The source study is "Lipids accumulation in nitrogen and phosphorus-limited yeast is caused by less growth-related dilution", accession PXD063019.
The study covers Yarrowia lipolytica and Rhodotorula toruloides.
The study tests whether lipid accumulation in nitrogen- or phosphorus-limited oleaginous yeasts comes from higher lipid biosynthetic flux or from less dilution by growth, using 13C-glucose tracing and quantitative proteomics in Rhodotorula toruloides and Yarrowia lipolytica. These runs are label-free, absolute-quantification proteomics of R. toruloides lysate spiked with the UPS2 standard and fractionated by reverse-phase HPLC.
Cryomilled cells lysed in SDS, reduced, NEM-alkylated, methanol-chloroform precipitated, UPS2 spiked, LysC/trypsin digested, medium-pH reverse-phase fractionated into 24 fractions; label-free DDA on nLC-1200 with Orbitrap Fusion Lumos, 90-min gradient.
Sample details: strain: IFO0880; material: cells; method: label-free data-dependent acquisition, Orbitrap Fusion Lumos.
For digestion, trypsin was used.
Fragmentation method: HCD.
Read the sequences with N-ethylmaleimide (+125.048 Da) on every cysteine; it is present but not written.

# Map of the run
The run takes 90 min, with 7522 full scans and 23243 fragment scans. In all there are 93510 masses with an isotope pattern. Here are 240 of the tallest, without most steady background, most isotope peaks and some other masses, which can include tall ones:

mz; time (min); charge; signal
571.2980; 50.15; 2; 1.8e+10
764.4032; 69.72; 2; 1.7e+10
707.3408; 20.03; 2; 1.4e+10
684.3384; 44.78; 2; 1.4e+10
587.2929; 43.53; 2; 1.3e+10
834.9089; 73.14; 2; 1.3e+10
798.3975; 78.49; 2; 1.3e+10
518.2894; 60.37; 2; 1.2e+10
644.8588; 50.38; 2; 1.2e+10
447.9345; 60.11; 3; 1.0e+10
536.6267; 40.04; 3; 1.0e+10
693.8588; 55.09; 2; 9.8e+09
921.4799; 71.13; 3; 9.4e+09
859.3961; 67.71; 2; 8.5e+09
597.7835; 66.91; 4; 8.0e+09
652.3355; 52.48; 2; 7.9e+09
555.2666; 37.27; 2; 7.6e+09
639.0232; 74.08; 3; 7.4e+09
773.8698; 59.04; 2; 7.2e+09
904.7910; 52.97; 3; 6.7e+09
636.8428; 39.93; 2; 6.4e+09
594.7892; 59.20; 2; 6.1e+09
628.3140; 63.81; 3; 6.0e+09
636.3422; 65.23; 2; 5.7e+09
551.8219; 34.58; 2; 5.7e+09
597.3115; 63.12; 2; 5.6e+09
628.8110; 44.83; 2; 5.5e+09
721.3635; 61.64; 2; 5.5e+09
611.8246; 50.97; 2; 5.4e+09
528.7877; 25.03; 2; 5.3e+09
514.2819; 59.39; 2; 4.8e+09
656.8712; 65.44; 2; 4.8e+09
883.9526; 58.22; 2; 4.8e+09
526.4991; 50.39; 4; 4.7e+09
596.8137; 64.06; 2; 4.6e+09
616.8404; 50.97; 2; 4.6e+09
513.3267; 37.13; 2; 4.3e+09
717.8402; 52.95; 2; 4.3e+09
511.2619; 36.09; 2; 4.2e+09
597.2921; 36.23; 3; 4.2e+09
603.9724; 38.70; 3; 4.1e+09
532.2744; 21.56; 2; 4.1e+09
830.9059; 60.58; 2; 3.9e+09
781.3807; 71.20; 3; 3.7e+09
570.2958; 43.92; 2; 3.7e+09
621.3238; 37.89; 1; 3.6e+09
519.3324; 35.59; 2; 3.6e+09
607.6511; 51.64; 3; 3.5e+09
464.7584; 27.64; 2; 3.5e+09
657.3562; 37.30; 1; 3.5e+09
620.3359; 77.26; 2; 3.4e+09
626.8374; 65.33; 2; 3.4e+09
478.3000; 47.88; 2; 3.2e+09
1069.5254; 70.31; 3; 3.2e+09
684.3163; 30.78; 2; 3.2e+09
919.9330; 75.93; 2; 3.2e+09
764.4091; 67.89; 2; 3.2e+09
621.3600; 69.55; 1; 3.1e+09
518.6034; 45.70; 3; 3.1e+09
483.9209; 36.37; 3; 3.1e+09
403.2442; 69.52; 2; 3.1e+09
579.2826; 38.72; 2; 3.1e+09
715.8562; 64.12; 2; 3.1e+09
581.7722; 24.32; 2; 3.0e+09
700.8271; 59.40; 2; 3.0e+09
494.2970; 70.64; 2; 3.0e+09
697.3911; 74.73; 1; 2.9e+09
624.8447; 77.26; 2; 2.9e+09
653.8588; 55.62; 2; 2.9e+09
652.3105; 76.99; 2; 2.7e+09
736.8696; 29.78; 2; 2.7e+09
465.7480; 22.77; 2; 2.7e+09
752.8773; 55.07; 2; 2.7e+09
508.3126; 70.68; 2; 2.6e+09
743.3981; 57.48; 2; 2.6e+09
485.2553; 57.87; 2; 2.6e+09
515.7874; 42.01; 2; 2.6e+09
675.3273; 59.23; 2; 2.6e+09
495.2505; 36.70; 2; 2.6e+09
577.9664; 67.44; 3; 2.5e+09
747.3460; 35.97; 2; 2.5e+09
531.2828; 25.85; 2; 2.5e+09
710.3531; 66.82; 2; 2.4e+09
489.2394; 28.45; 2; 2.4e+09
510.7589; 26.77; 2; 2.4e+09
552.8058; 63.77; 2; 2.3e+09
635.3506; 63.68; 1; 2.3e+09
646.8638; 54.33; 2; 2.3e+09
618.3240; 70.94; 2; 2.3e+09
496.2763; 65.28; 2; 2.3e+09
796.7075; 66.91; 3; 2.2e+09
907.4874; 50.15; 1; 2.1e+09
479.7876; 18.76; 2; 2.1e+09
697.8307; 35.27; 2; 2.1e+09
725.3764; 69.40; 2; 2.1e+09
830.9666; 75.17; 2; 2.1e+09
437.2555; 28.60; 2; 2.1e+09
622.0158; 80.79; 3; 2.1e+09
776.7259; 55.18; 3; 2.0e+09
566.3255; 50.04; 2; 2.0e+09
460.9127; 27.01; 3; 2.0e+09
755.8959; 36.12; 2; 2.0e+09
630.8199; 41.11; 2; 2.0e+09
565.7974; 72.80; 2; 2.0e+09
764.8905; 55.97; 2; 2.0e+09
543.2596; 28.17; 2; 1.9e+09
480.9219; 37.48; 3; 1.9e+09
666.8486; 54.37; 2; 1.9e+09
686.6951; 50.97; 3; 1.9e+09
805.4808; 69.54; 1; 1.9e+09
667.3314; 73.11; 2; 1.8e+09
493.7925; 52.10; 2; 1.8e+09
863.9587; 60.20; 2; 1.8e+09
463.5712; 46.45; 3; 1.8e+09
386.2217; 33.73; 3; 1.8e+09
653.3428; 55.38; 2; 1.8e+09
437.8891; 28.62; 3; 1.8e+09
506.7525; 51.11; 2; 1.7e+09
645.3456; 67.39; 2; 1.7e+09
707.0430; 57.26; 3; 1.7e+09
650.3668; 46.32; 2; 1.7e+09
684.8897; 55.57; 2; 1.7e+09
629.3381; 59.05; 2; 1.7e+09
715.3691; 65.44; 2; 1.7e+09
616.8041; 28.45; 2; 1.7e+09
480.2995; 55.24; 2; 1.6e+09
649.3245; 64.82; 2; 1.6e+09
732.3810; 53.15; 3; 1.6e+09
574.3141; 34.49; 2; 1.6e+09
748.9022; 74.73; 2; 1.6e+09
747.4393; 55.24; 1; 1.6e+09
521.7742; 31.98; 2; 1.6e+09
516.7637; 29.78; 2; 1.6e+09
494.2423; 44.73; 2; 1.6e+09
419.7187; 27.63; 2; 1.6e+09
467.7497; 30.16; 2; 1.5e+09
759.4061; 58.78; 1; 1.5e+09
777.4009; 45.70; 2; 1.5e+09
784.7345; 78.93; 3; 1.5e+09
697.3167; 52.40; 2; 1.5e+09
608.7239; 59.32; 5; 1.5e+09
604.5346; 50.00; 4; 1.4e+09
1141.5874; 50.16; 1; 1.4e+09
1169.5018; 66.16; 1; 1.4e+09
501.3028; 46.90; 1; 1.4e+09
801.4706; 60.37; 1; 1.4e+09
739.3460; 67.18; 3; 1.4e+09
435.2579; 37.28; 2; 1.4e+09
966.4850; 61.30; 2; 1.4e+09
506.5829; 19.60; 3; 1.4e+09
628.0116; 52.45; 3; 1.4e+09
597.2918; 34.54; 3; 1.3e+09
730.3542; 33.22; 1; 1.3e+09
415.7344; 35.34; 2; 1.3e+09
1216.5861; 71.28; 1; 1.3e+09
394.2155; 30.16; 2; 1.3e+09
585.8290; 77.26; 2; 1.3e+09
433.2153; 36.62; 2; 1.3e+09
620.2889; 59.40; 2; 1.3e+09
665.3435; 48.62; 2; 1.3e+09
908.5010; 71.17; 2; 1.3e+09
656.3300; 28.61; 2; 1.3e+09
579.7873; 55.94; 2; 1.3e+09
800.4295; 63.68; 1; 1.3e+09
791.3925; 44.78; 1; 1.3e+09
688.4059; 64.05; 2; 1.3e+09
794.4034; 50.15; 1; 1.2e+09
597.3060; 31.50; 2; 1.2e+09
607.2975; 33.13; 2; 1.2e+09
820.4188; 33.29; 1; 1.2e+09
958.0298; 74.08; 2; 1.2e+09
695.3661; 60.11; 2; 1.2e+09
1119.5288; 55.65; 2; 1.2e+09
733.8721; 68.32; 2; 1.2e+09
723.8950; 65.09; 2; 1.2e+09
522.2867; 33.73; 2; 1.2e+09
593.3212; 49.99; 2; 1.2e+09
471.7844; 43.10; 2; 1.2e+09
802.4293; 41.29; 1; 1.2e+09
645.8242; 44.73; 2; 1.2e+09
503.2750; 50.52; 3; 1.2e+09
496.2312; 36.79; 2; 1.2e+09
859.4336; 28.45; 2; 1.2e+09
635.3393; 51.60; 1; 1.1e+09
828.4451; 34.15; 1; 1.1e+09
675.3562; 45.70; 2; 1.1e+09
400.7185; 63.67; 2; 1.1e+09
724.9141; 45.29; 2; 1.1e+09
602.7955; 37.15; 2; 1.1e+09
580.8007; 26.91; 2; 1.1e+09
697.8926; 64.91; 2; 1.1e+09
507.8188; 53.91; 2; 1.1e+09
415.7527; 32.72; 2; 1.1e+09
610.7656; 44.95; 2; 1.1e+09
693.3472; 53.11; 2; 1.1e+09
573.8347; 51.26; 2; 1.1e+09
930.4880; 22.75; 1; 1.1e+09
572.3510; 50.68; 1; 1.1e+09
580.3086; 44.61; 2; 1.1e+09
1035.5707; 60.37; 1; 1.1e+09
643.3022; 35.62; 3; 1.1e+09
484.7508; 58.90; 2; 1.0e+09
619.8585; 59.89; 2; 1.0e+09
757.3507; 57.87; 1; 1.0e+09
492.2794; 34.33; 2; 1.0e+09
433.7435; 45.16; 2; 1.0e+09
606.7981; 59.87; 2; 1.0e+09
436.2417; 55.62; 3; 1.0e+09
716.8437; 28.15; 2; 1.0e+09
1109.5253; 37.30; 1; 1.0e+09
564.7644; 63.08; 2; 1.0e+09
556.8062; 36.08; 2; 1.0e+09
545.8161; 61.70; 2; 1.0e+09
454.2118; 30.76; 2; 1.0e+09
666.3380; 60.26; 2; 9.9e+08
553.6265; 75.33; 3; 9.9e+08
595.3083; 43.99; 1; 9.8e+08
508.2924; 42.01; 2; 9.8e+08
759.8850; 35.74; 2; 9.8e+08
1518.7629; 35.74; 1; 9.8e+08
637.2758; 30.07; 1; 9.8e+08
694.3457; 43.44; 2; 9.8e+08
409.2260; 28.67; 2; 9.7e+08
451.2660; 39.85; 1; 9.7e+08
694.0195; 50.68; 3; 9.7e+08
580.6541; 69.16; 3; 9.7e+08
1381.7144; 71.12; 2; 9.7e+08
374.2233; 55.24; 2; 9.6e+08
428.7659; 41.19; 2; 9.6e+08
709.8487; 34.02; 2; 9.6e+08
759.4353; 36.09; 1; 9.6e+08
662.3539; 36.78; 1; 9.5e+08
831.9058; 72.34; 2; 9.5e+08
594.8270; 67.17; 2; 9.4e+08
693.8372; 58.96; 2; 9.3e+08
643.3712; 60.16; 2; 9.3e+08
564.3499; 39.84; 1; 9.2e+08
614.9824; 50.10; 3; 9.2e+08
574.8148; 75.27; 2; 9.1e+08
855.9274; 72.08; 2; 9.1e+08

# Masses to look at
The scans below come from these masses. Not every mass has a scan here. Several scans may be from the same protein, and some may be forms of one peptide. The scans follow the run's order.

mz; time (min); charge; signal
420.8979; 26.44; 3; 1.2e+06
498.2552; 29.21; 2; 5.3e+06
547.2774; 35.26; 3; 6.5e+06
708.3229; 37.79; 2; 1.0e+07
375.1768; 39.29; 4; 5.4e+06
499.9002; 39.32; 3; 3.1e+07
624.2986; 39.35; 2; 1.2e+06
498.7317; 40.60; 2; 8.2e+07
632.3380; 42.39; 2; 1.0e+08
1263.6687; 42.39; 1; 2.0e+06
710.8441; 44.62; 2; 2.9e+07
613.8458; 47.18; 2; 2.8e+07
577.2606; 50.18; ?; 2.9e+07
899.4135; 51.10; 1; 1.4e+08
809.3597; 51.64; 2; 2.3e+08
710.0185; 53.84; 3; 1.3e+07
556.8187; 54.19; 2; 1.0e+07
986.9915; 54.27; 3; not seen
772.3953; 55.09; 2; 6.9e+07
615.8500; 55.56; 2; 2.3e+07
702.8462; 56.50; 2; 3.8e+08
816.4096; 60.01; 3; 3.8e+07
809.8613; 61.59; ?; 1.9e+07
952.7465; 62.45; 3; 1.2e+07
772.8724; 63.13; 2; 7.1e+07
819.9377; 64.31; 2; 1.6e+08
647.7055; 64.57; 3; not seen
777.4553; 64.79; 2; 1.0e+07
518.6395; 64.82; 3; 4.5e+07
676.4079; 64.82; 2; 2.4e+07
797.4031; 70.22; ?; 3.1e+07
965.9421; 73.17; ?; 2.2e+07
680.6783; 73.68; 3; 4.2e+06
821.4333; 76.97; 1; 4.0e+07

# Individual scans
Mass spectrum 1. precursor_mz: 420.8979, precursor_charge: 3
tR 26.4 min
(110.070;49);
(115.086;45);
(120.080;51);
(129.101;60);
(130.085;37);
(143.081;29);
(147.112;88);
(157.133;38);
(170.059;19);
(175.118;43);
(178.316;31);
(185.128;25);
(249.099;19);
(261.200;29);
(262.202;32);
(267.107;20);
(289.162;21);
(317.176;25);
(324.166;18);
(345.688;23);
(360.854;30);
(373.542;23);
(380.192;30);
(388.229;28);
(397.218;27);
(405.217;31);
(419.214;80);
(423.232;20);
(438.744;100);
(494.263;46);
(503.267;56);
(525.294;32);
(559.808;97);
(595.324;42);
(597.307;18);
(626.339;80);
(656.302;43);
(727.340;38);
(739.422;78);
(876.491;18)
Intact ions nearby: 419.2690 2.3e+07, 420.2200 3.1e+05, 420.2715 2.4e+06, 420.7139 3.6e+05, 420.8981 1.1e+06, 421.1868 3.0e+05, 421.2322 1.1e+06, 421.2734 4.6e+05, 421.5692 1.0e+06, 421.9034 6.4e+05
Best match: AALEHLTHVNR
Probability: 99%
Runners-up: none in contention
Fragment matches: Imm-H = 110.070; a2 = 115.086; b2 = 143.081; internal AL-28 = 157.133; y1 = 175.118; internal AL = 185.128; internal EH-18 = 249.099; internal EH = 267.107; y2 = 289.162; y9^3 = 373.542; internal LEH = 380.192; y3 = 388.229; y10^3 = 397.218; y7^2 = 438.744; y8-18^2 = 494.263; y8^2 = 503.267; y4 = 525.294; y9^2 = 559.808; y10^2 = 595.324; y5 = 626.339; y6 = 739.422; y7 = 876.491

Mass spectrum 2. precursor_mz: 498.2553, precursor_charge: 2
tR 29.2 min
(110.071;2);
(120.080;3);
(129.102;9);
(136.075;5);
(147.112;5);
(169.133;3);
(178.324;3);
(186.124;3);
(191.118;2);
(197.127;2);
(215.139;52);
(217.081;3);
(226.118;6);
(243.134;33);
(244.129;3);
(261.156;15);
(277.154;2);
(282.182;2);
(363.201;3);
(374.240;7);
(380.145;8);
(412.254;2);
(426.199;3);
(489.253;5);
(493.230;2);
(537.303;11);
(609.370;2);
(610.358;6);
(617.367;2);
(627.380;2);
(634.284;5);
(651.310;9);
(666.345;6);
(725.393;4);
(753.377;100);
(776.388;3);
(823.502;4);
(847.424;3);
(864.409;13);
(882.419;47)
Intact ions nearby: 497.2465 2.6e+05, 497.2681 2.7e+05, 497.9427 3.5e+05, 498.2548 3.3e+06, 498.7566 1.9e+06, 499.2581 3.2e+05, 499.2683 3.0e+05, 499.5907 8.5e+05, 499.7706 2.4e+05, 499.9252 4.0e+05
Best match: IQ(deam)SEYLNK
Probability: 99%
Runners-up: none in contention
Fragment matches: y1-18 = 129.102; Imm-Y = 136.075; y1 = 147.112; a2 = 215.139; internal Q(deam)S = 217.081; b2 = 243.134; y2-17 = 244.129; y2 = 261.156; internal YL = 277.154; y3 = 374.240; internal SEY = 380.145; prec-18^2 = 489.253; internal SEYL = 493.230; y4 = 537.303; y5 = 666.345; y6 = 753.377; y7-18 = 864.409; y7 = 882.419

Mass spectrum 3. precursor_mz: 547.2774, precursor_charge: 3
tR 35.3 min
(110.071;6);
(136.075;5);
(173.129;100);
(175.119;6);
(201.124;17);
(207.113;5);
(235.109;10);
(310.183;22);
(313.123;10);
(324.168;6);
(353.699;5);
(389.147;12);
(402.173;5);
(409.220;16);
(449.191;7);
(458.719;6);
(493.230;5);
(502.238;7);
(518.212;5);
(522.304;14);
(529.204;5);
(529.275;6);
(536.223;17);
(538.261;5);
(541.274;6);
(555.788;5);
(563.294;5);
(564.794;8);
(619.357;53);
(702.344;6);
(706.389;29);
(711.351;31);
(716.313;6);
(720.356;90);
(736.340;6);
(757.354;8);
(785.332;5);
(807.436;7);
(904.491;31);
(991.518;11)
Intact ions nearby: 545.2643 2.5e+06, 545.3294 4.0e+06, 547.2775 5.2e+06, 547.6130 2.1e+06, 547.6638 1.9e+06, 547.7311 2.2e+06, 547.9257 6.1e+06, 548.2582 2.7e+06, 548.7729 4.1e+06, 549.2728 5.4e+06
Best match: SLSAH(ox)HSPTSPLYAR
Probability: 65%
Runners-up: none in contention
Fragment matches: Imm-H = 110.071; Imm-Y = 136.075; a2 = 173.129; y1 = 175.119; b2 = 201.124; internal YA-28 = 207.113; internal YA = 235.109; y5^2 = 310.183; y6^2 = 353.699; y3 = 409.220; internal SAH(ox)H = 449.191; b9-18^2 = 458.719; b10-18^2 = 502.238; y4 = 522.304; prec-18^3 = 541.274; y10-18^2 = 555.788; y10^2 = 564.794; y5 = 619.357; y6 = 706.389; y13-18^2 = 711.351; y13^2 = 720.356; b7 = 736.340; y7 = 807.436; y8 = 904.491; y9 = 991.518

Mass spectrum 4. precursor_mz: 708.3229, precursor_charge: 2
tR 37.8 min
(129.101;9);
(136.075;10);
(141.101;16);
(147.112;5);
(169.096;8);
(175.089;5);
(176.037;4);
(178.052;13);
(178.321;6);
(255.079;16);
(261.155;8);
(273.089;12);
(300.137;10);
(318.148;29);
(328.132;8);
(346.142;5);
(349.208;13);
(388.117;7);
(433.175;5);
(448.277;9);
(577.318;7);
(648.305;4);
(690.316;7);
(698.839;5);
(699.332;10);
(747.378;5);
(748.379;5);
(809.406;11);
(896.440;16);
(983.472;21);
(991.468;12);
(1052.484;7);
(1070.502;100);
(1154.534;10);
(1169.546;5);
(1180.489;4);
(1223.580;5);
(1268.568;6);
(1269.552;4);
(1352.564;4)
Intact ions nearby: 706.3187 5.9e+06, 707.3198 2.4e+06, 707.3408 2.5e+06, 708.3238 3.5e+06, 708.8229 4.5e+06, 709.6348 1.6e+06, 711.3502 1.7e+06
Best match: CVSSSTM(ox)EVTTK picked at isotope +2
Probability: 70%
Runners-up: none in contention
Fragment matches: y1-18 = 129.101; y1 = 147.112; a2 = 300.137; b2 = 328.132; y3 = 349.208; y4 = 448.277; y5 = 577.318

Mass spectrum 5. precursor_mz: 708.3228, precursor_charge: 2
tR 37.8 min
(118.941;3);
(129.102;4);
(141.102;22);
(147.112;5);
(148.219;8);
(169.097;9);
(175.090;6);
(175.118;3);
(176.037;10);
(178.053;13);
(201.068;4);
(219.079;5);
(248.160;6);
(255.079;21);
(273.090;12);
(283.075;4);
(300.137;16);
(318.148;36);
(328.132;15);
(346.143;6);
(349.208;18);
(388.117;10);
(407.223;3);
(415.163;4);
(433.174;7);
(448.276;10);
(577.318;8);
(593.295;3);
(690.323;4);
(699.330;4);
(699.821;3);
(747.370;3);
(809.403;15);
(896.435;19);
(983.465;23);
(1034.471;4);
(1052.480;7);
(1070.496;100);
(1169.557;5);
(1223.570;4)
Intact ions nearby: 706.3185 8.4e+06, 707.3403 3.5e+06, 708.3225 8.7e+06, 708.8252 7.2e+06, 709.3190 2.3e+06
Best match: CVSSSTM(ox)EVTTK picked at isotope +2
Probability: 90%
Runners-up: none in contention
Fragment matches: y1-18 = 129.102; y1 = 147.112; a1 = 201.068; y2 = 248.160; a2 = 300.137; b2 = 328.132; y3 = 349.208; b3 = 415.163; y4 = 448.276; y5 = 577.318

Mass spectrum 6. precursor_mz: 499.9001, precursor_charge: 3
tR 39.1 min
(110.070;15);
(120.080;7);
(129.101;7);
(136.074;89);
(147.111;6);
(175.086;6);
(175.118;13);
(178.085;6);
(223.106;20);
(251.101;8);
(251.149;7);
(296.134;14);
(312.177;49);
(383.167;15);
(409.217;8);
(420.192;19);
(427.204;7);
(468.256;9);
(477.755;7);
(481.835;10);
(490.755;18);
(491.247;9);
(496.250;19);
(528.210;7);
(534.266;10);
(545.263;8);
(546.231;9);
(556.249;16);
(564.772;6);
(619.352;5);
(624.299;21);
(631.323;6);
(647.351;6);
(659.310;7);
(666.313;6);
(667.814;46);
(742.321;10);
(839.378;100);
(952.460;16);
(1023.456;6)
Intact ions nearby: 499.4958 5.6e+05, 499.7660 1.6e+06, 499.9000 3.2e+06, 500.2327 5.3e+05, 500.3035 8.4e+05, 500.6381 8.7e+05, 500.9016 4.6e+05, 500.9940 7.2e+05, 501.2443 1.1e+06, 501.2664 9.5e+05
Best match: YSSAHLPWEDHR
Probability: 99%
Runners-up: none in contention
Fragment matches: Imm-H = 110.070; Imm-Y = 136.074; y1 = 175.118; a2 = 223.106; b2 = 251.101; internal HL = 251.149; internal SAH = 296.134; y2 = 312.177; internal SSAH = 383.167; internal SAHL = 409.217; y6^2 = 420.192; y3 = 427.204; internal PWED = 528.210; y8^2 = 545.263; b5 = 546.231; y4 = 556.249; y10^2 = 624.299; b6 = 659.310; y11^2 = 667.814; y5 = 742.321; y6 = 839.378; y7 = 952.460

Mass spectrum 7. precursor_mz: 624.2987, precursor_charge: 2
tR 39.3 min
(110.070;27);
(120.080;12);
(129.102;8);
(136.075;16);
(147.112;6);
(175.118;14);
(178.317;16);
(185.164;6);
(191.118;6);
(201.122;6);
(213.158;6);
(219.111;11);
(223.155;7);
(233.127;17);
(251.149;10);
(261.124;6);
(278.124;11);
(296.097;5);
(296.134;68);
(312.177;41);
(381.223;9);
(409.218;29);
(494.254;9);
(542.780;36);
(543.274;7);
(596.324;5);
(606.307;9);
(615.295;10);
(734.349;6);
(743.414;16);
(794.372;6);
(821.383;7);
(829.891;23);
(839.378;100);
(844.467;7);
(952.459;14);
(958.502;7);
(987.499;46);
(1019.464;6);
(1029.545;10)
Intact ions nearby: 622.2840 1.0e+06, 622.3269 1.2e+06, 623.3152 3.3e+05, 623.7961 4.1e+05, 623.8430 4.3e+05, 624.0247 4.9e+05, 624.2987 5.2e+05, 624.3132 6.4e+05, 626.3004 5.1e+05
Against scan 6, the neutral mass is about 250.10 Da lighter. The two peak together, so the shorter may have broken off the longer in the ion source. Recurring here: scan 6's y1, y2, y6 and y7. Shifted by that mass: that scan's b5 to 296.134 (b3 here), b6 to 409.218 (b4 here).
Best match: SAHLPWEDHR
Probability: 99%
Runners-up: none in contention
Fragment matches: Imm-H = 110.070; y1 = 175.118; internal HL-28 = 223.155; internal HL = 251.149; b3-18 = 278.124; b3 = 296.134; y2 = 312.177; a4 = 381.223; b4 = 409.218; prec-18^2 = 615.295; b7 = 821.383; y6 = 839.378; y7 = 952.459

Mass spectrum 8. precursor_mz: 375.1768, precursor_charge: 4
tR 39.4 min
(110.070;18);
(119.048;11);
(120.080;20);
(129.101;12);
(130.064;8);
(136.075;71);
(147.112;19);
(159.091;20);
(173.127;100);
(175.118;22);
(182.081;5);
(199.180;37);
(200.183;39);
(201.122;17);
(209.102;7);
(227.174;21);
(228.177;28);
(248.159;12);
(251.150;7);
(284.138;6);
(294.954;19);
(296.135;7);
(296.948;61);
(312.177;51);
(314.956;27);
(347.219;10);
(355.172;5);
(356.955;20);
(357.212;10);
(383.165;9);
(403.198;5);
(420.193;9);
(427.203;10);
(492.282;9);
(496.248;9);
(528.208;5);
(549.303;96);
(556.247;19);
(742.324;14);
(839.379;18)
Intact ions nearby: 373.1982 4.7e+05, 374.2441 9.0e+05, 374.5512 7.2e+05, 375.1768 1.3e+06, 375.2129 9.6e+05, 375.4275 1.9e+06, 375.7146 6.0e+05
The same neutral mass as scan 6, at another charge and at about the same time. The peaks in common include scan 6's y1, y2, y3, y4, y5, y6 and y6^2.
Best match: YSSAHLPWEDHR
Probability: 99%
Runners-up: none in contention
Fragment matches: Imm-H = 110.070; Imm-Y = 136.075; Imm-W = 159.091; y1 = 175.118; internal SAH = 296.135; y2 = 312.177; internal SSAH = 383.165; y6^2 = 420.193; y3 = 427.203; internal PWED = 528.208; y4 = 556.247; y5 = 742.324; y6 = 839.379

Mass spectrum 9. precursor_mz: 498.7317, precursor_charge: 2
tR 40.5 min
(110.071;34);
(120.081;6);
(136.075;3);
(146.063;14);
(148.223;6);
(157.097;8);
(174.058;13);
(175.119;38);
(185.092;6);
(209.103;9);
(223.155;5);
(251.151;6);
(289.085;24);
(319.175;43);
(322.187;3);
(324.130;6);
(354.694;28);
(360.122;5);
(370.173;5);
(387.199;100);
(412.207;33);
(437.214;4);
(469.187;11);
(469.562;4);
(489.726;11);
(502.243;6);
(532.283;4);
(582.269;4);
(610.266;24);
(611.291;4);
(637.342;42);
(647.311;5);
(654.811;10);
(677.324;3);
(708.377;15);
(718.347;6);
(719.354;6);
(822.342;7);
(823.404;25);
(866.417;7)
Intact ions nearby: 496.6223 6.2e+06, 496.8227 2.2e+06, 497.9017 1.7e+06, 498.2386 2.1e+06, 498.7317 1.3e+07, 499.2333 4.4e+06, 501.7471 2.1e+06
Best match: (ac)-MDAHIPDR
Probability: 99%
Runners-up: none in contention
Fragment matches: Imm-H = 110.071; a1 = 146.063; b1 = 174.058; y1 = 175.119; internal AH = 209.103; internal HI-28 = 223.155; internal HI = 251.151; b2 = 289.085; y5^2 = 319.175; internal AHI = 322.187; internal DAH = 324.130; y6^2 = 354.694; b3 = 360.122; y3-17 = 370.173; y3 = 387.199; y7^2 = 412.207; internal DAHI = 437.214; prec-18^2 = 489.726; a5 = 582.269; b5 = 610.266; y5 = 637.342; y6 = 708.377; b7 = 822.342; y7 = 823.404

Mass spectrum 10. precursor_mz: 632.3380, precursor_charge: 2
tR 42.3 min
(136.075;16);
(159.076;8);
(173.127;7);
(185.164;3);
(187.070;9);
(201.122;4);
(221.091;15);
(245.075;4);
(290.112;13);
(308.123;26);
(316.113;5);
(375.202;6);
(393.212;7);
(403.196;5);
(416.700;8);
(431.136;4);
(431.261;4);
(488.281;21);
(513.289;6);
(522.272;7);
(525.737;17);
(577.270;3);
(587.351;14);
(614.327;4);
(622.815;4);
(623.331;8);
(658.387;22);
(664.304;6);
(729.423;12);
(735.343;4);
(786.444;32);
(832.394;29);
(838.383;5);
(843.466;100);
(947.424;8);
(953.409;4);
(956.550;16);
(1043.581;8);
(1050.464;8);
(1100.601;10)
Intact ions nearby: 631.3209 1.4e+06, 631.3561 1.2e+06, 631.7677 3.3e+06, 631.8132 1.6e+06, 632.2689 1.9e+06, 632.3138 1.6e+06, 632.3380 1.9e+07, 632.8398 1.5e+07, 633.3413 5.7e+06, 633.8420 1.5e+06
Best match: YGSLGGAAVGGGGLK
Probability: 99%
Runners-up: none in contention
Fragment matches: Imm-Y = 136.075; internal SL-28 = 173.127; internal SL = 201.122; b2 = 221.091; b3-18 = 290.112; b3 = 308.123; b4-18 = 403.196; y5 = 431.261; y6 = 488.281; y13-18^2 = 513.289; y7 = 587.351; prec-18^2 = 623.331; y8 = 658.387; y9 = 729.423; y10 = 786.444; y11 = 843.466; y12 = 956.550; y13 = 1043.581; y14 = 1100.601

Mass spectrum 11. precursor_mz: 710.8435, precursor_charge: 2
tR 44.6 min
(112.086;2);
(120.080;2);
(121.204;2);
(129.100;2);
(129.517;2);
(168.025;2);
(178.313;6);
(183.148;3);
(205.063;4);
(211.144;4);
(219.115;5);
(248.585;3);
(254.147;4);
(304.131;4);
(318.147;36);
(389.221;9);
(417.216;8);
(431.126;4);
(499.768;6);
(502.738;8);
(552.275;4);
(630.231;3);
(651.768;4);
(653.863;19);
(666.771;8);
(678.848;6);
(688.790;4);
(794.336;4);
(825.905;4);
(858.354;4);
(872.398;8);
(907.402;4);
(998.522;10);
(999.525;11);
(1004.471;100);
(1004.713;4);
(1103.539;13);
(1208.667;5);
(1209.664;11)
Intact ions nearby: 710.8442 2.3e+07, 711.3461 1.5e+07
Best match: LGM(ox)VPLNSEGMEK
Probability: 90%
Runners-up: none in contention
Fragment matches: internal PL-28 = 183.148; internal GM(ox) = 205.063; internal PL = 211.144; b3-64 = 254.147; internal GM(ox)V = 304.131; b3 = 318.147; a4 = 389.221; b4 = 417.216; y9^2 = 502.738; y10^2 = 552.275; prec-64^2 = 678.848; y7 = 794.336; y9 = 1004.471; y10 = 1103.539

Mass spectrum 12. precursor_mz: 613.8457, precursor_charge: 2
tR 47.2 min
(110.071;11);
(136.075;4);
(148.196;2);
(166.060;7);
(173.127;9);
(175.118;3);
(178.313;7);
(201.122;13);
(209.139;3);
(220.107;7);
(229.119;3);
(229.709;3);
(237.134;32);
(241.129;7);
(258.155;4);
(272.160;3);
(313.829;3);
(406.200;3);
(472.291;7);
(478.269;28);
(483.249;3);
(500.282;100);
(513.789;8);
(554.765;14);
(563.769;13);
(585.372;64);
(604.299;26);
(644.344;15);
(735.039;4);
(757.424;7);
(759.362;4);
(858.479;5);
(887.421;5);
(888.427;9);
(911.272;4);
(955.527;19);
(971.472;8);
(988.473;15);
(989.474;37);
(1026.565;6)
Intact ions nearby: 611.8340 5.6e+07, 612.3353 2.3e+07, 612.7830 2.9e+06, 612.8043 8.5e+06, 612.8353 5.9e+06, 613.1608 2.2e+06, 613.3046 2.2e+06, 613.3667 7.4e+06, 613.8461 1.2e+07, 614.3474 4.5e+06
Best match: SIAPTIGQNIGR
Probability: 99%
Runners-up: none in contention
Fragment matches: a2 = 173.127; y1 = 175.118; b2 = 201.122; b3 = 272.160; y9^2 = 478.269; y10^2 = 513.789; y6 = 644.344; y7 = 757.424; y8 = 858.479; y9 = 955.527; y10 = 1026.565

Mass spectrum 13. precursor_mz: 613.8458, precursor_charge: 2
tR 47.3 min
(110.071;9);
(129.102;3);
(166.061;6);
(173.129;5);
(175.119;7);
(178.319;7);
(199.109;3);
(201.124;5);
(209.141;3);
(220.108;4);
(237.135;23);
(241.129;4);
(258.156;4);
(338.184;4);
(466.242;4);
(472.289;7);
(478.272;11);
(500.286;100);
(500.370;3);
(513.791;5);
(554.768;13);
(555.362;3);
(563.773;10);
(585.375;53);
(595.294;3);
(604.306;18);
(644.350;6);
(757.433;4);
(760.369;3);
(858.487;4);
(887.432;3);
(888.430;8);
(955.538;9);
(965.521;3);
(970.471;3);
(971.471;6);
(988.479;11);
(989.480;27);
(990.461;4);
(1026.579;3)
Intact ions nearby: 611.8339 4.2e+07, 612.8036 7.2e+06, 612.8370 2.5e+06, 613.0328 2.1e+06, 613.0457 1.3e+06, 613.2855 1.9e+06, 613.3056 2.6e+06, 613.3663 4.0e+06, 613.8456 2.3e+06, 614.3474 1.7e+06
Same precursor as scan 12 and at about the same time. Recurring here: that scan's y1, y6, y7, y8, y9, y9^2, y10 and y10^2.
Best match: SIAPTIGQNIGR
Probability: 90%
Runners-up: none in contention
Fragment matches: a2 = 173.129; y1 = 175.119; b2 = 201.124; y9^2 = 478.272; y10^2 = 513.791; y6 = 644.350; y7 = 757.433; y8 = 858.487; y9 = 955.538; y10 = 1026.579

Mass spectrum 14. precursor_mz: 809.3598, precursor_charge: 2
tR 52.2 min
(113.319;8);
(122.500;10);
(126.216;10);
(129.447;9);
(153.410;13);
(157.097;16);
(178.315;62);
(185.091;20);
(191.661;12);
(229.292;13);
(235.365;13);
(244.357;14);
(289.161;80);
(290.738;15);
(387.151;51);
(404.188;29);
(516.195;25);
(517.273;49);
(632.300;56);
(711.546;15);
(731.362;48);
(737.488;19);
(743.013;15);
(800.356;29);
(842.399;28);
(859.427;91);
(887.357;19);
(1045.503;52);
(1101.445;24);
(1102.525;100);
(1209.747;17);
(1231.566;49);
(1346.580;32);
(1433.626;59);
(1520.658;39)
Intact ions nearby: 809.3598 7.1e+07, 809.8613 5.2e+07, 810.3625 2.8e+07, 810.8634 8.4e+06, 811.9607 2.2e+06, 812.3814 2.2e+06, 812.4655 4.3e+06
Best match: unknown

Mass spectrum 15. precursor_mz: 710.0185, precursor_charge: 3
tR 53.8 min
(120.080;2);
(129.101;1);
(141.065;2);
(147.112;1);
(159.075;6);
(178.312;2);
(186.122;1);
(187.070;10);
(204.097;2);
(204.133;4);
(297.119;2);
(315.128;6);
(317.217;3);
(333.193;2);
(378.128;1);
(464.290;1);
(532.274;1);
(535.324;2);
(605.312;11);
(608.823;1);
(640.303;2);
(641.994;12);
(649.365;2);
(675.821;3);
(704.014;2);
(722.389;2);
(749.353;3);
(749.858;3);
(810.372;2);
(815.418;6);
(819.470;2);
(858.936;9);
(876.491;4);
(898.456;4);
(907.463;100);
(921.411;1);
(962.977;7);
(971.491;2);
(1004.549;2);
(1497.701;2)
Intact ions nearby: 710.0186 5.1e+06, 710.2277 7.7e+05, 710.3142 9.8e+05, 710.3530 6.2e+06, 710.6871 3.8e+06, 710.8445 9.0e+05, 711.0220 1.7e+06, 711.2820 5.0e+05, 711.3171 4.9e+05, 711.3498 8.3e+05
Best match: GEQPSGERAPDQGGLNAFLGK
Probability: 99%
Runners-up: none in contention
Fragment matches: Imm-F = 120.080; y1-18 = 129.101; y1 = 147.112; a2 = 159.075; y2-18 = 186.122; b2 = 187.070; y2 = 204.133; b3-18 = 297.119; b3 = 315.128; y3 = 317.217; y4 = 464.290; y5 = 535.324; y18^3 = 605.312; y12^2 = 608.823; y6 = 649.365; prec-18^3 = 704.014; y14^2 = 722.389; y16^2 = 815.418; y8 = 819.470; y17^2 = 858.936; y9 = 876.491; y18-18^2 = 898.456; y18^2 = 907.463; y19^2 = 971.491; y10 = 1004.549

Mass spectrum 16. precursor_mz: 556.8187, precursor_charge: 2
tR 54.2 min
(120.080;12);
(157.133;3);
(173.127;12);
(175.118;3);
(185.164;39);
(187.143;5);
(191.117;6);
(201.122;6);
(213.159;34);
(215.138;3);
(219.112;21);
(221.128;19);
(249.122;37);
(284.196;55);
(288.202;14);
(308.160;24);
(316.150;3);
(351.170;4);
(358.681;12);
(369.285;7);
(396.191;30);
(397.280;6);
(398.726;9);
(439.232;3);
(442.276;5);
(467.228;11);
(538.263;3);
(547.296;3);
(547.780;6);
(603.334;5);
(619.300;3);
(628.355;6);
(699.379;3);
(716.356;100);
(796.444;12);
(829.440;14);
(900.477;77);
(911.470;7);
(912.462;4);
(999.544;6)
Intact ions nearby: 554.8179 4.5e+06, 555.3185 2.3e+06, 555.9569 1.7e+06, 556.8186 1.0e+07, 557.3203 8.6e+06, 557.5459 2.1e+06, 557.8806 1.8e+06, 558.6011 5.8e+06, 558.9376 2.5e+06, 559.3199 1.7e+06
Best match: IVALPSEDLR
Probability: 99%
Runners-up: none in contention
Fragment matches: y1 = 175.118; a2 = 185.164; b2 = 213.159; b3 = 284.196; y2 = 288.202; y6^2 = 358.681; a4 = 369.285; b4 = 397.280; y5 = 619.300; y6 = 716.356; y7 = 829.440; y8 = 900.477; y9 = 999.544

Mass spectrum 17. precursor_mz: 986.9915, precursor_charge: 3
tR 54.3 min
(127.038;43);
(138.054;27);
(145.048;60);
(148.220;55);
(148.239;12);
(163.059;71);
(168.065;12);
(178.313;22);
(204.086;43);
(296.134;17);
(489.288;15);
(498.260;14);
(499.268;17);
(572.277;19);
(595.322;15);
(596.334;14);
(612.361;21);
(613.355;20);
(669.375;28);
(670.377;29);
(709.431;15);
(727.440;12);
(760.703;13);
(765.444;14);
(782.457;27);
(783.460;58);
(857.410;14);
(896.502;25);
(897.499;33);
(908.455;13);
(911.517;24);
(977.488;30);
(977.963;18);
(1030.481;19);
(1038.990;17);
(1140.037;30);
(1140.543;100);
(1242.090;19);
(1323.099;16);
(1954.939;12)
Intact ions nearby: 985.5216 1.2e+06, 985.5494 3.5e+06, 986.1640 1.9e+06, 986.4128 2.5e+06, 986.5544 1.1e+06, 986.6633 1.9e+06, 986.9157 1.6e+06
Best match: none found

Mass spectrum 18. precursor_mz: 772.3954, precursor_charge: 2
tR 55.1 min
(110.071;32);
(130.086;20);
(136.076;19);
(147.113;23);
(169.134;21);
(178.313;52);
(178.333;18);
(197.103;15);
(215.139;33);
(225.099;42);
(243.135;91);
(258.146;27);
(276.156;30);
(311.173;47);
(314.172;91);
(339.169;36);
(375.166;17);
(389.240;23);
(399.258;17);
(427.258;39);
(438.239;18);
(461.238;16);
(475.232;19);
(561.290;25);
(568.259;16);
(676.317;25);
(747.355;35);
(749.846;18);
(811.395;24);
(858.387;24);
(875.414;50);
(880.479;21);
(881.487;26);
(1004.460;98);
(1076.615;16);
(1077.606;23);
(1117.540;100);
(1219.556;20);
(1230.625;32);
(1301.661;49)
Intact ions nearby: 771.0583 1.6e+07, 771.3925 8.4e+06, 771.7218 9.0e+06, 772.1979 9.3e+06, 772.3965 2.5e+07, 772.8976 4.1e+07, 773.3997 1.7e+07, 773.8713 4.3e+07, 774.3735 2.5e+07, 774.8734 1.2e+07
Best match: IEALLEQADEGVEK
Probability: 99%
Runners-up: none in contention
Fragment matches: y1-17 = 130.086; y1 = 147.113; a2 = 215.139; b2 = 243.135; y2-18 = 258.146; y2 = 276.156; b3 = 314.172; b4 = 427.258; y5 = 561.290; y6 = 676.317; y7 = 747.355; y8-17 = 858.387; y8 = 875.414; y9 = 1004.460; y10 = 1117.540; y11 = 1230.625; y12 = 1301.661

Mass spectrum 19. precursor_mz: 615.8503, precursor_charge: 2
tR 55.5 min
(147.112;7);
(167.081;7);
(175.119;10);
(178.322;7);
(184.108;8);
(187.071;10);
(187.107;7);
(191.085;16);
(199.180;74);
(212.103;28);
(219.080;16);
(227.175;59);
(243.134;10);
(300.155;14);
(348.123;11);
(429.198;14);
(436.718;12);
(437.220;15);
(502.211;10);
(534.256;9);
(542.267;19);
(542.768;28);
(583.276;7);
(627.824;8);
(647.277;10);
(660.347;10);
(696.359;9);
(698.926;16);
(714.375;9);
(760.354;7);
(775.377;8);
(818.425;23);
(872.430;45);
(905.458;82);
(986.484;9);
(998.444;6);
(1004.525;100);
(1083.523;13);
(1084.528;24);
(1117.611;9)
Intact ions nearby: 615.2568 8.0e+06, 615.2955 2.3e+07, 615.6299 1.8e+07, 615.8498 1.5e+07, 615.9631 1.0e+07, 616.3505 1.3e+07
Best match: LLVSSNDELIK
Probability: 99%
Runners-up: none in contention
Fragment matches: y1 = 147.112; internal VS = 187.107; a2 = 199.180; b2 = 227.175; internal EL = 243.134; y7 = 818.425; y8 = 905.458; y9 = 1004.525; y10 = 1117.611
Apparently also in the isolation window: M(ox)AEELGLPNPDEMRPK, charge 3, m/z 614.96; its peaks: b2 = 219.080; b3 = 348.123; y5 = 660.347; b7 = 760.354; y6 = 775.377; y7 = 872.430; y9 = 1083.523

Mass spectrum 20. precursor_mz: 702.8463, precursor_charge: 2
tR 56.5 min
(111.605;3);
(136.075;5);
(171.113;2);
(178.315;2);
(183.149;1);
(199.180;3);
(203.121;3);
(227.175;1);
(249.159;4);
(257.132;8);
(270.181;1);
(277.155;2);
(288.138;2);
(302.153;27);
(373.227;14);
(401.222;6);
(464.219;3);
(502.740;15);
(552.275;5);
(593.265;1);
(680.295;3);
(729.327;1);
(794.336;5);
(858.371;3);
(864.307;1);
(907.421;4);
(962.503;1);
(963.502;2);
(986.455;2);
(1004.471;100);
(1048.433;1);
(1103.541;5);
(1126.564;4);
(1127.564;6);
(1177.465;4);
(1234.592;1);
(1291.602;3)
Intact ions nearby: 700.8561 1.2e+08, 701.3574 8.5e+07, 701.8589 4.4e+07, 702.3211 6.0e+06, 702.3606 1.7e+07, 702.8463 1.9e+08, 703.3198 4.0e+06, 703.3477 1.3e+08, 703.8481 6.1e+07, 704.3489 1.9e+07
Compared with scan 11, this peptide measures about 15.99 Da lighter. The peaks in common include scan 11's y7, y9, y9^2, y10 and y10^2. Moved by the same mass: scan 11's b3 to 302.153, b4 to 401.222.
Best match: LGMVPLNSEGMEK
Probability: 99%
Runners-up: none in contention
Fragment matches: b2 = 171.113; internal GMV = 288.138; b3 = 302.153; a4 = 373.227; b4 = 401.222; y4 = 464.219; y9^2 = 502.740; y10^2 = 552.275; y5 = 593.265; y6 = 680.295; y7 = 794.336; y8 = 907.421; y9-18 = 986.455; y9 = 1004.471; y10 = 1103.541; y11 = 1234.592; y12 = 1291.602

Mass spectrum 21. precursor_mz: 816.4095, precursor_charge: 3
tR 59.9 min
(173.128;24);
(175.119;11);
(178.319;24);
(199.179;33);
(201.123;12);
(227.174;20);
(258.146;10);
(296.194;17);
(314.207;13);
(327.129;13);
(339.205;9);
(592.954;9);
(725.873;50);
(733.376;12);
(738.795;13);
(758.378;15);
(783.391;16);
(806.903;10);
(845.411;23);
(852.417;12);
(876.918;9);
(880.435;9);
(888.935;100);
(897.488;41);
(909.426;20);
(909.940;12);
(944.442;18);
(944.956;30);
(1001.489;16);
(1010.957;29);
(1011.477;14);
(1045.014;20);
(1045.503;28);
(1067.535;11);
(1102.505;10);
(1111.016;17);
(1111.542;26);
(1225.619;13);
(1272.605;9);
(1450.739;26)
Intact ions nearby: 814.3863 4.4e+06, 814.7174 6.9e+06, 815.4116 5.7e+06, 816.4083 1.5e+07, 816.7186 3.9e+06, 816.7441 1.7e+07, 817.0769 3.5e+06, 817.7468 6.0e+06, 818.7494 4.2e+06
Best match: LLSIEDPNDPQNDVSGGSHAILR
Probability: 90%
Runners-up: none in contention
Fragment matches: internal LS-28 = 173.128; y1 = 175.119; a2 = 199.179; internal LS = 201.123; b2 = 227.174; b3-18 = 296.194; b3 = 314.207; internal DPN = 327.129; y14^2 = 725.873; y15^2 = 783.391; y17^2 = 888.935; y9 = 897.488; y21-17^2 = 1102.505; y21^2 = 1111.016; y12 = 1225.619; y14 = 1450.739

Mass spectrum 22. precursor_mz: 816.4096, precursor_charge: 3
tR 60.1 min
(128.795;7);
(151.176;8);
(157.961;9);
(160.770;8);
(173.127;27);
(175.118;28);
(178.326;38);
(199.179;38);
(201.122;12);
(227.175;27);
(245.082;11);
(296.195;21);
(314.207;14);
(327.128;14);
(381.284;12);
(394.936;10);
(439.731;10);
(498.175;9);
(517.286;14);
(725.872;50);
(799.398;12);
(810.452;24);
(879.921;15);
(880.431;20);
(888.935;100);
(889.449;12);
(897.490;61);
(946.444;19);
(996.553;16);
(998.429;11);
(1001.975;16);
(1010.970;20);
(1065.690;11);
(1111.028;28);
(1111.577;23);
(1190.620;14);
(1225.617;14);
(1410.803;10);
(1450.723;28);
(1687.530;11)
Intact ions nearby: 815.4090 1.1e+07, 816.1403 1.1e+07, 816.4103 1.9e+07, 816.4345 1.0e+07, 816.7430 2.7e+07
The same precursor as scan 21 and at about the same time. Recurring here: that scan's b3, y1, y9, y12, y14, y14^2, y17^2 and y21^2.
Best match: LLSIEDPNDPQNDVSGGSHAILR
Probability: 99%
Runners-up: none in contention
Fragment matches: internal LS-28 = 173.127; y1 = 175.118; a2 = 199.179; internal LS = 201.122; b2 = 227.175; b3-18 = 296.195; b3 = 314.207; internal DPN = 327.128; y14^2 = 725.872; y8 = 810.452; y17-18^2 = 879.921; y17-17^2 = 880.431; y17^2 = 888.935; y9 = 897.490; y18^2 = 946.444; y10 = 996.553; y19-18^2 = 1001.975; y19^2 = 1010.970; y21^2 = 1111.028; y11 = 1111.577; y12 = 1225.617; y14 = 1450.723

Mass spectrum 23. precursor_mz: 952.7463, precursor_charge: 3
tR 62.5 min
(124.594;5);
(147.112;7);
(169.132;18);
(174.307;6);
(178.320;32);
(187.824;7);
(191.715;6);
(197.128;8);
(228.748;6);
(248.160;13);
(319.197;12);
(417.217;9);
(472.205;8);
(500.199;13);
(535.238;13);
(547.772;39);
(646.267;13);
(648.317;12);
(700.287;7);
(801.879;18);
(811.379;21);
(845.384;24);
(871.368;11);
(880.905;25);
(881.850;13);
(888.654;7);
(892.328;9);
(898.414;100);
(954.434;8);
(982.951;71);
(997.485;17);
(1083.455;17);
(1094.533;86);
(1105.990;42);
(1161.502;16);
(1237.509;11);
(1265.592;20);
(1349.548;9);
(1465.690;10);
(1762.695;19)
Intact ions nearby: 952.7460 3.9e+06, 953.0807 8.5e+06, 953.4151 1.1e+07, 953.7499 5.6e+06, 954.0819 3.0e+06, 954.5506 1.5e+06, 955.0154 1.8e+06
Best match: none found

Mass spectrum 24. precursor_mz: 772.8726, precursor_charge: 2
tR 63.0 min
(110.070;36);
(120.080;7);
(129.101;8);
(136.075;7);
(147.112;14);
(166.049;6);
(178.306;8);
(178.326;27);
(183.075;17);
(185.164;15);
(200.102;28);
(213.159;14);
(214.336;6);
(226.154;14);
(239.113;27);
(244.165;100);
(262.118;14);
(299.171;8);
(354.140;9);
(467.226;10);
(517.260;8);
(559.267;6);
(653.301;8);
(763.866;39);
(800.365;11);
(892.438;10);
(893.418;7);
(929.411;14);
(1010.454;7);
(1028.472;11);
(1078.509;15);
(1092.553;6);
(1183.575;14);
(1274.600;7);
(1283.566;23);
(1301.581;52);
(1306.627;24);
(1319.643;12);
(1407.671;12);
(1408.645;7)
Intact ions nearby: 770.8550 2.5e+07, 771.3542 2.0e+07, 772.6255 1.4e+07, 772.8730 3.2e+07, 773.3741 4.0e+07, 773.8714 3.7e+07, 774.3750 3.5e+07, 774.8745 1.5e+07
Best match: HTDLWFEVGTDPK
Probability: 99%
Runners-up: none in contention
Fragment matches: Imm-H = 110.070; Imm-F = 120.080; y1-18 = 129.101; y1 = 147.112; y2-18 = 226.154; b2 = 239.113; y2 = 244.165; b3 = 354.140; b4 = 467.226; y5 = 517.260; b5 = 653.301; prec-18^2 = 763.866; b6 = 800.365; y8 = 892.438; b7 = 929.411; b8 = 1028.472; y9 = 1078.509; b11-18 = 1283.566; b11 = 1301.581; y11 = 1306.627; y12 = 1407.671

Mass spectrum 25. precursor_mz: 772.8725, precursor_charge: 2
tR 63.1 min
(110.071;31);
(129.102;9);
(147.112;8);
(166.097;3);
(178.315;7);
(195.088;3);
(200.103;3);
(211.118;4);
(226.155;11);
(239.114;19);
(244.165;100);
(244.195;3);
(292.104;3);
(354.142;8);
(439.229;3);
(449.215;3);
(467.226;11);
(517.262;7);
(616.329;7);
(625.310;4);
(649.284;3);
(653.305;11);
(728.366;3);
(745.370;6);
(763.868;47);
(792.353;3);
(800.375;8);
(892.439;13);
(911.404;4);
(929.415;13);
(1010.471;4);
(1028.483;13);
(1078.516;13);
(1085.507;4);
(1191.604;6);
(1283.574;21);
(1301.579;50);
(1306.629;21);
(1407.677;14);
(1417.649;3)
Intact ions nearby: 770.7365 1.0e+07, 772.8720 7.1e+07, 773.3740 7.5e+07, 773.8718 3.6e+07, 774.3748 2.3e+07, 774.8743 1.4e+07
The same precursor as scan 24 and at about the same time. The peaks in common include that scan's b11, y1, y2, y5, y8, y9, y11 and y12.
Best match: HTDLWFEVGTDPK
Probability: 99%
Runners-up: none in contention
Fragment matches: Imm-H = 110.071; y1-18 = 129.102; y1 = 147.112; a2 = 211.118; y2-18 = 226.155; b2 = 239.114; y2 = 244.165; b3 = 354.142; a4 = 439.229; b4-18 = 449.215; b4 = 467.226; y5 = 517.262; y6 = 616.329; a5 = 625.310; b5 = 653.305; y7 = 745.370; prec-18^2 = 763.868; b6 = 800.375; y8 = 892.439; b7-18 = 911.404; b7 = 929.415; b8-18 = 1010.471; b8 = 1028.483; y9 = 1078.516; b9 = 1085.507; y10 = 1191.604; b11-18 = 1283.574; b11 = 1301.579; y11 = 1306.629; y12 = 1407.677

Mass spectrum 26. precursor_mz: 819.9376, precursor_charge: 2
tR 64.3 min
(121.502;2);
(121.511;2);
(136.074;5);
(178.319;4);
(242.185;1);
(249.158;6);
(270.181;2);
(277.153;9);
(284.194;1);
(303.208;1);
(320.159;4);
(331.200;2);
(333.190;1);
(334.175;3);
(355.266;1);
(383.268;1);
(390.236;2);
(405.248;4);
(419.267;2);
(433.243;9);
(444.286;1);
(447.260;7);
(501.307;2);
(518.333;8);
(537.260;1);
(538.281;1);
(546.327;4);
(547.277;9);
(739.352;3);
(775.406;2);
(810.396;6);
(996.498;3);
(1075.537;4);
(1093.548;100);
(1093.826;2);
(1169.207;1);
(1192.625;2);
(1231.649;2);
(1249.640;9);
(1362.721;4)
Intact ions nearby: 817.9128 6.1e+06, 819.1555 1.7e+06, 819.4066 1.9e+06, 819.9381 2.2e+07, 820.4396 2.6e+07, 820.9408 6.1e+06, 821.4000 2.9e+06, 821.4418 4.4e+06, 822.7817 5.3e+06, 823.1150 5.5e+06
Best match: YLLGVPSVATTSTSSR
Probability: 99%
Runners-up: none in contention
Fragment matches: Imm-Y = 136.074; a2 = 249.158; internal LGV = 270.181; b2 = 277.153; internal LLG = 284.194; internal LLGV = 383.268; b3 = 390.236; a4 = 419.267; b4 = 447.260; a5 = 518.333; y5 = 537.260; y11-18^2 = 538.281; b5 = 546.327; y11^2 = 547.277; y7 = 739.352; y8 = 810.396; y10 = 996.498; y11-18 = 1075.537; y11 = 1093.548; y12 = 1192.625; y13 = 1249.640; y14 = 1362.721

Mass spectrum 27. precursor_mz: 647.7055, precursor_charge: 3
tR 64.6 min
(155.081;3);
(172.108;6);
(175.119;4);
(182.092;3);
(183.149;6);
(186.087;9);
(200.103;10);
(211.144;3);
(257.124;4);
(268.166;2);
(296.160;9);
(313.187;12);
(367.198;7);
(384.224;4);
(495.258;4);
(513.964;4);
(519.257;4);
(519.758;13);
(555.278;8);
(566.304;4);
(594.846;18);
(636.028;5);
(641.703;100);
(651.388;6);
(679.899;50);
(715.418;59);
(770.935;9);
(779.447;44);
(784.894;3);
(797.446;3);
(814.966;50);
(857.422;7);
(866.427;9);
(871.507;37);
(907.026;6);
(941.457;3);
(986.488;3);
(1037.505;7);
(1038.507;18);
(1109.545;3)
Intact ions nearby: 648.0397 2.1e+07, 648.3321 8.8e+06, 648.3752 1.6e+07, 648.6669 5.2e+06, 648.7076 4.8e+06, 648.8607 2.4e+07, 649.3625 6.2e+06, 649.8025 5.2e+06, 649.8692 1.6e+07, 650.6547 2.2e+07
Best match: QALAQAGLGGLSVARPYIR
Probability: 99%
Runners-up: none in contention
Fragment matches: a2 = 172.108; y1 = 175.119; b2-18 = 182.092; b2 = 200.103; internal QAG = 257.124; b3-17 = 296.160; b3 = 313.187; b4-17 = 367.198; b4 = 384.224; b5-17 = 495.258; y11^2 = 594.846; prec-18^3 = 641.703; y12^2 = 651.388; y13^2 = 679.899; y14^2 = 715.418; y15-17^2 = 770.935; y15^2 = 779.447; y16^2 = 814.966; y17^2 = 871.507; y18^2 = 907.026

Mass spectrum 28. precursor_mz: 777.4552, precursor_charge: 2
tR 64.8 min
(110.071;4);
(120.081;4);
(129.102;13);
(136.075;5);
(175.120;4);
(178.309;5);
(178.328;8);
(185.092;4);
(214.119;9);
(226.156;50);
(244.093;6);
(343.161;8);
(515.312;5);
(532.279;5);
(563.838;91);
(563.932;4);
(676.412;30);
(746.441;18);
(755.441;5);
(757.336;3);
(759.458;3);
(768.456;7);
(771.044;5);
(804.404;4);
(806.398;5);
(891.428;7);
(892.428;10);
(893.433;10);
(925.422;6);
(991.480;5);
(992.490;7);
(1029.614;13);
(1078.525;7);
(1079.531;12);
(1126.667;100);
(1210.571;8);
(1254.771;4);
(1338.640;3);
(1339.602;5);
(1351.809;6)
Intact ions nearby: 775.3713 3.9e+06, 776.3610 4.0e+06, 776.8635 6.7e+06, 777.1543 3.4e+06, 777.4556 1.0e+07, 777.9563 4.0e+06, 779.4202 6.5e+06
Best match: TTPKPPFTVSPLLR
Probability: 90%
Runners-up: none in contention
Fragment matches: Imm-F = 120.081; y1 = 175.120; b2-18 = 185.092; internal PK = 226.156; y9^2 = 515.312; internal PFTVS = 532.279; y10^2 = 563.838; y12^2 = 676.412; prec-18^2 = 768.456; y9 = 1029.614; y10 = 1126.667; y11 = 1254.771; y12 = 1351.809

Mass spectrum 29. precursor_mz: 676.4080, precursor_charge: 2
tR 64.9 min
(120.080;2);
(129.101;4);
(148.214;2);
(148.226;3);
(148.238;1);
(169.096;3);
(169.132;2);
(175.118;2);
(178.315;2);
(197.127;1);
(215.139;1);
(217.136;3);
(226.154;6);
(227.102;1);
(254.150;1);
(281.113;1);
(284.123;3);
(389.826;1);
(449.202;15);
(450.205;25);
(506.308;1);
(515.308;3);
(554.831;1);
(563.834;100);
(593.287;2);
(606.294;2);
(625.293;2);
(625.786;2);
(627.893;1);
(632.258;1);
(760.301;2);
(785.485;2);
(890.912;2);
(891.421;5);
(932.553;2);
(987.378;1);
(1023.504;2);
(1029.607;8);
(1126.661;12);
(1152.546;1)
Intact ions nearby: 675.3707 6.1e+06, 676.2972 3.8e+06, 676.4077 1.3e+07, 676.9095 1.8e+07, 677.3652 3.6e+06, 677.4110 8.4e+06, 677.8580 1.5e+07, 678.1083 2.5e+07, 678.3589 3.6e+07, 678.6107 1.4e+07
Against scan 28, this peptide measures about 202.09 Da lighter. The two peak together, so the shorter may have broken off the longer in the ion source. Recurring here: that scan's y1, y9, y9^2, y10 and y10^2.
Best match: PKPPFTVSPLLR
Probability: 99%
Runners-up: none in contention
Fragment matches: Imm-F = 120.080; y1 = 175.118; b2 = 226.154; y9-18^2 = 506.308; y9^2 = 515.308; y10-18^2 = 554.831; y10^2 = 563.834; y7 = 785.485; y8 = 932.553; y9 = 1029.607; y10 = 1126.661

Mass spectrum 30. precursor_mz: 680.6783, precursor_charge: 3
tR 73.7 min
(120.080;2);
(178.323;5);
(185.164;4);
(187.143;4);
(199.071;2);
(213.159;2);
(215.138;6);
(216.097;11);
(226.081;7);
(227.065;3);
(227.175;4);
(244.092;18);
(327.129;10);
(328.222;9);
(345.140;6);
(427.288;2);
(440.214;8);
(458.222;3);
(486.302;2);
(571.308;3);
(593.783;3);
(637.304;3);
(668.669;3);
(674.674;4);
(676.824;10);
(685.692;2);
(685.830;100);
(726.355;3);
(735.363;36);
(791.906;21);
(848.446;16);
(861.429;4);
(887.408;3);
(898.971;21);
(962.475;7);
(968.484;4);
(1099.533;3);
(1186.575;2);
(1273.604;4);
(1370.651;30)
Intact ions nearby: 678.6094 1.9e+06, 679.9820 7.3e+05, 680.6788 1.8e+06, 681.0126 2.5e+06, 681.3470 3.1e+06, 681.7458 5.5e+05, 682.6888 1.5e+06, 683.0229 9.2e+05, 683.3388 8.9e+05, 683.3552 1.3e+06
Best match: NETLLVPSSHTCFPTLR
Probability: 99%
Runners-up: none in contention
Fragment matches: Imm-F = 120.080; internal LV-28 = 185.164; internal TL-28 = 187.143; internal LV = 213.159; internal TL = 215.138; a2 = 216.097; b2-18 = 226.081; b2-17 = 227.065; internal LL = 227.175; b2 = 244.092; b3-18 = 327.129; internal TLL = 328.222; b3 = 345.140; internal TLLV = 427.288; b4-18 = 440.214; b4 = 458.222; y4 = 486.302; b5 = 571.308; y9^2 = 593.783; y10^2 = 637.304; prec-18^3 = 674.674; y11-18^2 = 676.824; y11^2 = 685.830; y12-18^2 = 726.355; y12^2 = 735.363; y13^2 = 791.906; y14^2 = 848.446; y6 = 861.429; y15^2 = 898.971; y7 = 962.475; y8 = 1099.533; y9 = 1186.575; y10 = 1273.604; y11 = 1370.651

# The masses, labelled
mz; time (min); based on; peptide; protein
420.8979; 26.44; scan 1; AALEHLTHVNR; MutS domain V-domain containing protein (A0A2T0A858)
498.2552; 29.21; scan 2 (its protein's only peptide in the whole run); IQ(deam)SEYLNK; NADH dehydrogenase [ubiquinone] iron-sulfur protein 5 (A0A0K3CPN6) (rests on one peptide)
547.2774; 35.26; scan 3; SLSAH(ox)HSPTSPLYAR (uncertain); Vacuolar sorting protein Vps3844 C-terminal domain-containing protein (A0A0K3C5L4), if the peptide is right
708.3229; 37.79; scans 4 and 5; CVSSSTM(ox)EVTTK picked at isotope +2; DNA-directed RNA polymerase II subunit RPB3 (A0A0K3CJ91)
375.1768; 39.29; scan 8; YSSAHLPWEDHR; Phosphoglycerate mutase (A0A2S9ZYD9)
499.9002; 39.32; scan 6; YSSAHLPWEDHR; Phosphoglycerate mutase (A0A2S9ZYD9)
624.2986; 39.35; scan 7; SAHLPWEDHR; Phosphoglycerate mutase (A0A2S9ZYD9)
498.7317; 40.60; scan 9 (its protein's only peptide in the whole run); (ac)-MDAHIPDR; BY PROTMAP: gi|472583692|gb|EMS21316.1| bis(5'-nucleosyl)-tetraphosphatase [Rhodosporidium toruloides NP11] gi|647403264|emb|CDR49406.1| RHTO0S26e01068g1_1 [Rhodosporidium toruloides] (A0A0K3CCA1) (rests on one peptide)
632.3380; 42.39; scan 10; YGSLGGAAVGGGGLK; Vacuolar sorting protein Vps3844 C-terminal domain-containing protein (A0A0K3C5L4)
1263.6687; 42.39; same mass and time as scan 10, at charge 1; YGSLGGAAVGGGGLK; Vacuolar sorting protein Vps3844 C-terminal domain-containing protein (A0A0K3C5L4)
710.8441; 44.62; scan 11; LGM(ox)VPLNSEGMEK; DNA-directed RNA polymerase II subunit RPB3 (A0A0K3CJ91)
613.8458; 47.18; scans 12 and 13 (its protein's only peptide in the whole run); SIAPTIGQNIGR; ADP-ribosylation factor-related protein 1 (A0A511KEL7) (rests on one peptide)
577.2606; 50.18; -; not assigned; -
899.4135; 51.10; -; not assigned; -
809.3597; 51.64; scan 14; not assigned; -
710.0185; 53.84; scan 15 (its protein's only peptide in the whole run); GEQPSGERAPDQGGLNAFLGK; DNA ligase (A0A0K3CUP6) (rests on one peptide)
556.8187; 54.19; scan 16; IVALPSEDLR; BY PROTMAP: gi|647399997|emb|CDR45054.1| RHTO0S10e04566g1_1 [Rhodosporidium toruloides] (A0A0K3CFZ4)
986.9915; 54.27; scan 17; not assigned; -
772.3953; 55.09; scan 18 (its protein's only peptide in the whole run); IEALLEQADEGVEK; 3'-5' exonuclease domain-containing protein (A0A0K3C696) (rests on one peptide)
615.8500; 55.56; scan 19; LLVSSNDELIK; BY PROTMAP: gi|647399997|emb|CDR45054.1| RHTO0S10e04566g1_1 [Rhodosporidium toruloides] (A0A0K3CFZ4)
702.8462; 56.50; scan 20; LGMVPLNSEGMEK; DNA-directed RNA polymerase II subunit RPB3 (A0A0K3CJ91)
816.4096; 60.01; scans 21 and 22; LLSIEDPNDPQNDVSGGSHAILR; polynucleotide adenylyltransferase (A0A061B6Y4)
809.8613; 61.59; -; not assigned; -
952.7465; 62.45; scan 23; not assigned; -
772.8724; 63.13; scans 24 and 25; HTDLWFEVGTDPK; DNA-directed RNA polymerase II subunit RPB3 (A0A0K3CJ91)
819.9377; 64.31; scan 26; YLLGVPSVATTSTSSR; polynucleotide adenylyltransferase (A0A061B6Y4)
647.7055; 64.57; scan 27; QALAQAGLGGLSVARPYIR; MutS domain V-domain containing protein (A0A2T0A858)
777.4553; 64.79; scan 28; TTPKPPFTVSPLLR; Phosphoglycerate mutase (A0A2S9ZYD9)
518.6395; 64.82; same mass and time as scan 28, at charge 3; TTPKPPFTVSPLLR; Phosphoglycerate mutase (A0A2S9ZYD9)
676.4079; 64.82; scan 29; PKPPFTVSPLLR; Phosphoglycerate mutase (A0A2S9ZYD9)
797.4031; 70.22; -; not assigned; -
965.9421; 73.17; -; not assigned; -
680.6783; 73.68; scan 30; NETLLVPSSHTCFPTLR; Vacuolar sorting protein Vps3844 C-terminal domain-containing protein (A0A0K3C5L4)
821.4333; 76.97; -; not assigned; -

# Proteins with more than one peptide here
- Scans 1 and 27: 2 peptides of MutS domain V-domain containing protein (AAT19DRAFT_14548, A0A2T0A858). These scans cover residues 466-484 and 922-932 of its 1025 residues.
- Scans 5, 11, 20, 24 and 25: 3 peptides of DNA-directed RNA polymerase II subunit RPB3 (FGENESH: predicted gene_8.433, A0A0K3CJ91). These scans cover residues 83-95, 123-134 and 206-218 of its 410 residues. Scan 4 may belong here too.
- Scans 6, 7, 8, 28 and 29: 4 peptides of Phosphoglycerate mutase (AAT19DRAFT_10898, A0A2S9ZYD9). These scans cover residues 160-173 and 190-201 of its 453 residues.
- Scans 10 and 30: 2 peptides of Vacuolar sorting protein Vps3844 C-terminal domain-containing protein (FGENESH: predicted gene_2.9, A0A0K3C5L4). These scans cover residues 319-333 and 347-363 of its 463 residues. Scan 3 may belong here too.
- Scans 16 and 19: 2 peptides of BY PROTMAP: gi|647399997|emb|CDR45054.1| RHTO0S10e04566g1_1 [Rhodosporidium toruloides] (FGENESH: predicted gene_6.218, A0A0K3CFZ4). These scans cover residues 140-150 and 220-229 of its 754 residues.
- Scans 21, 22 and 26: 2 peptides of polynucleotide adenylyltransferase (RHTO0S_10e05446g, A0A061B6Y4). These scans cover residues 476-498 and 721-736 of its 846 residues.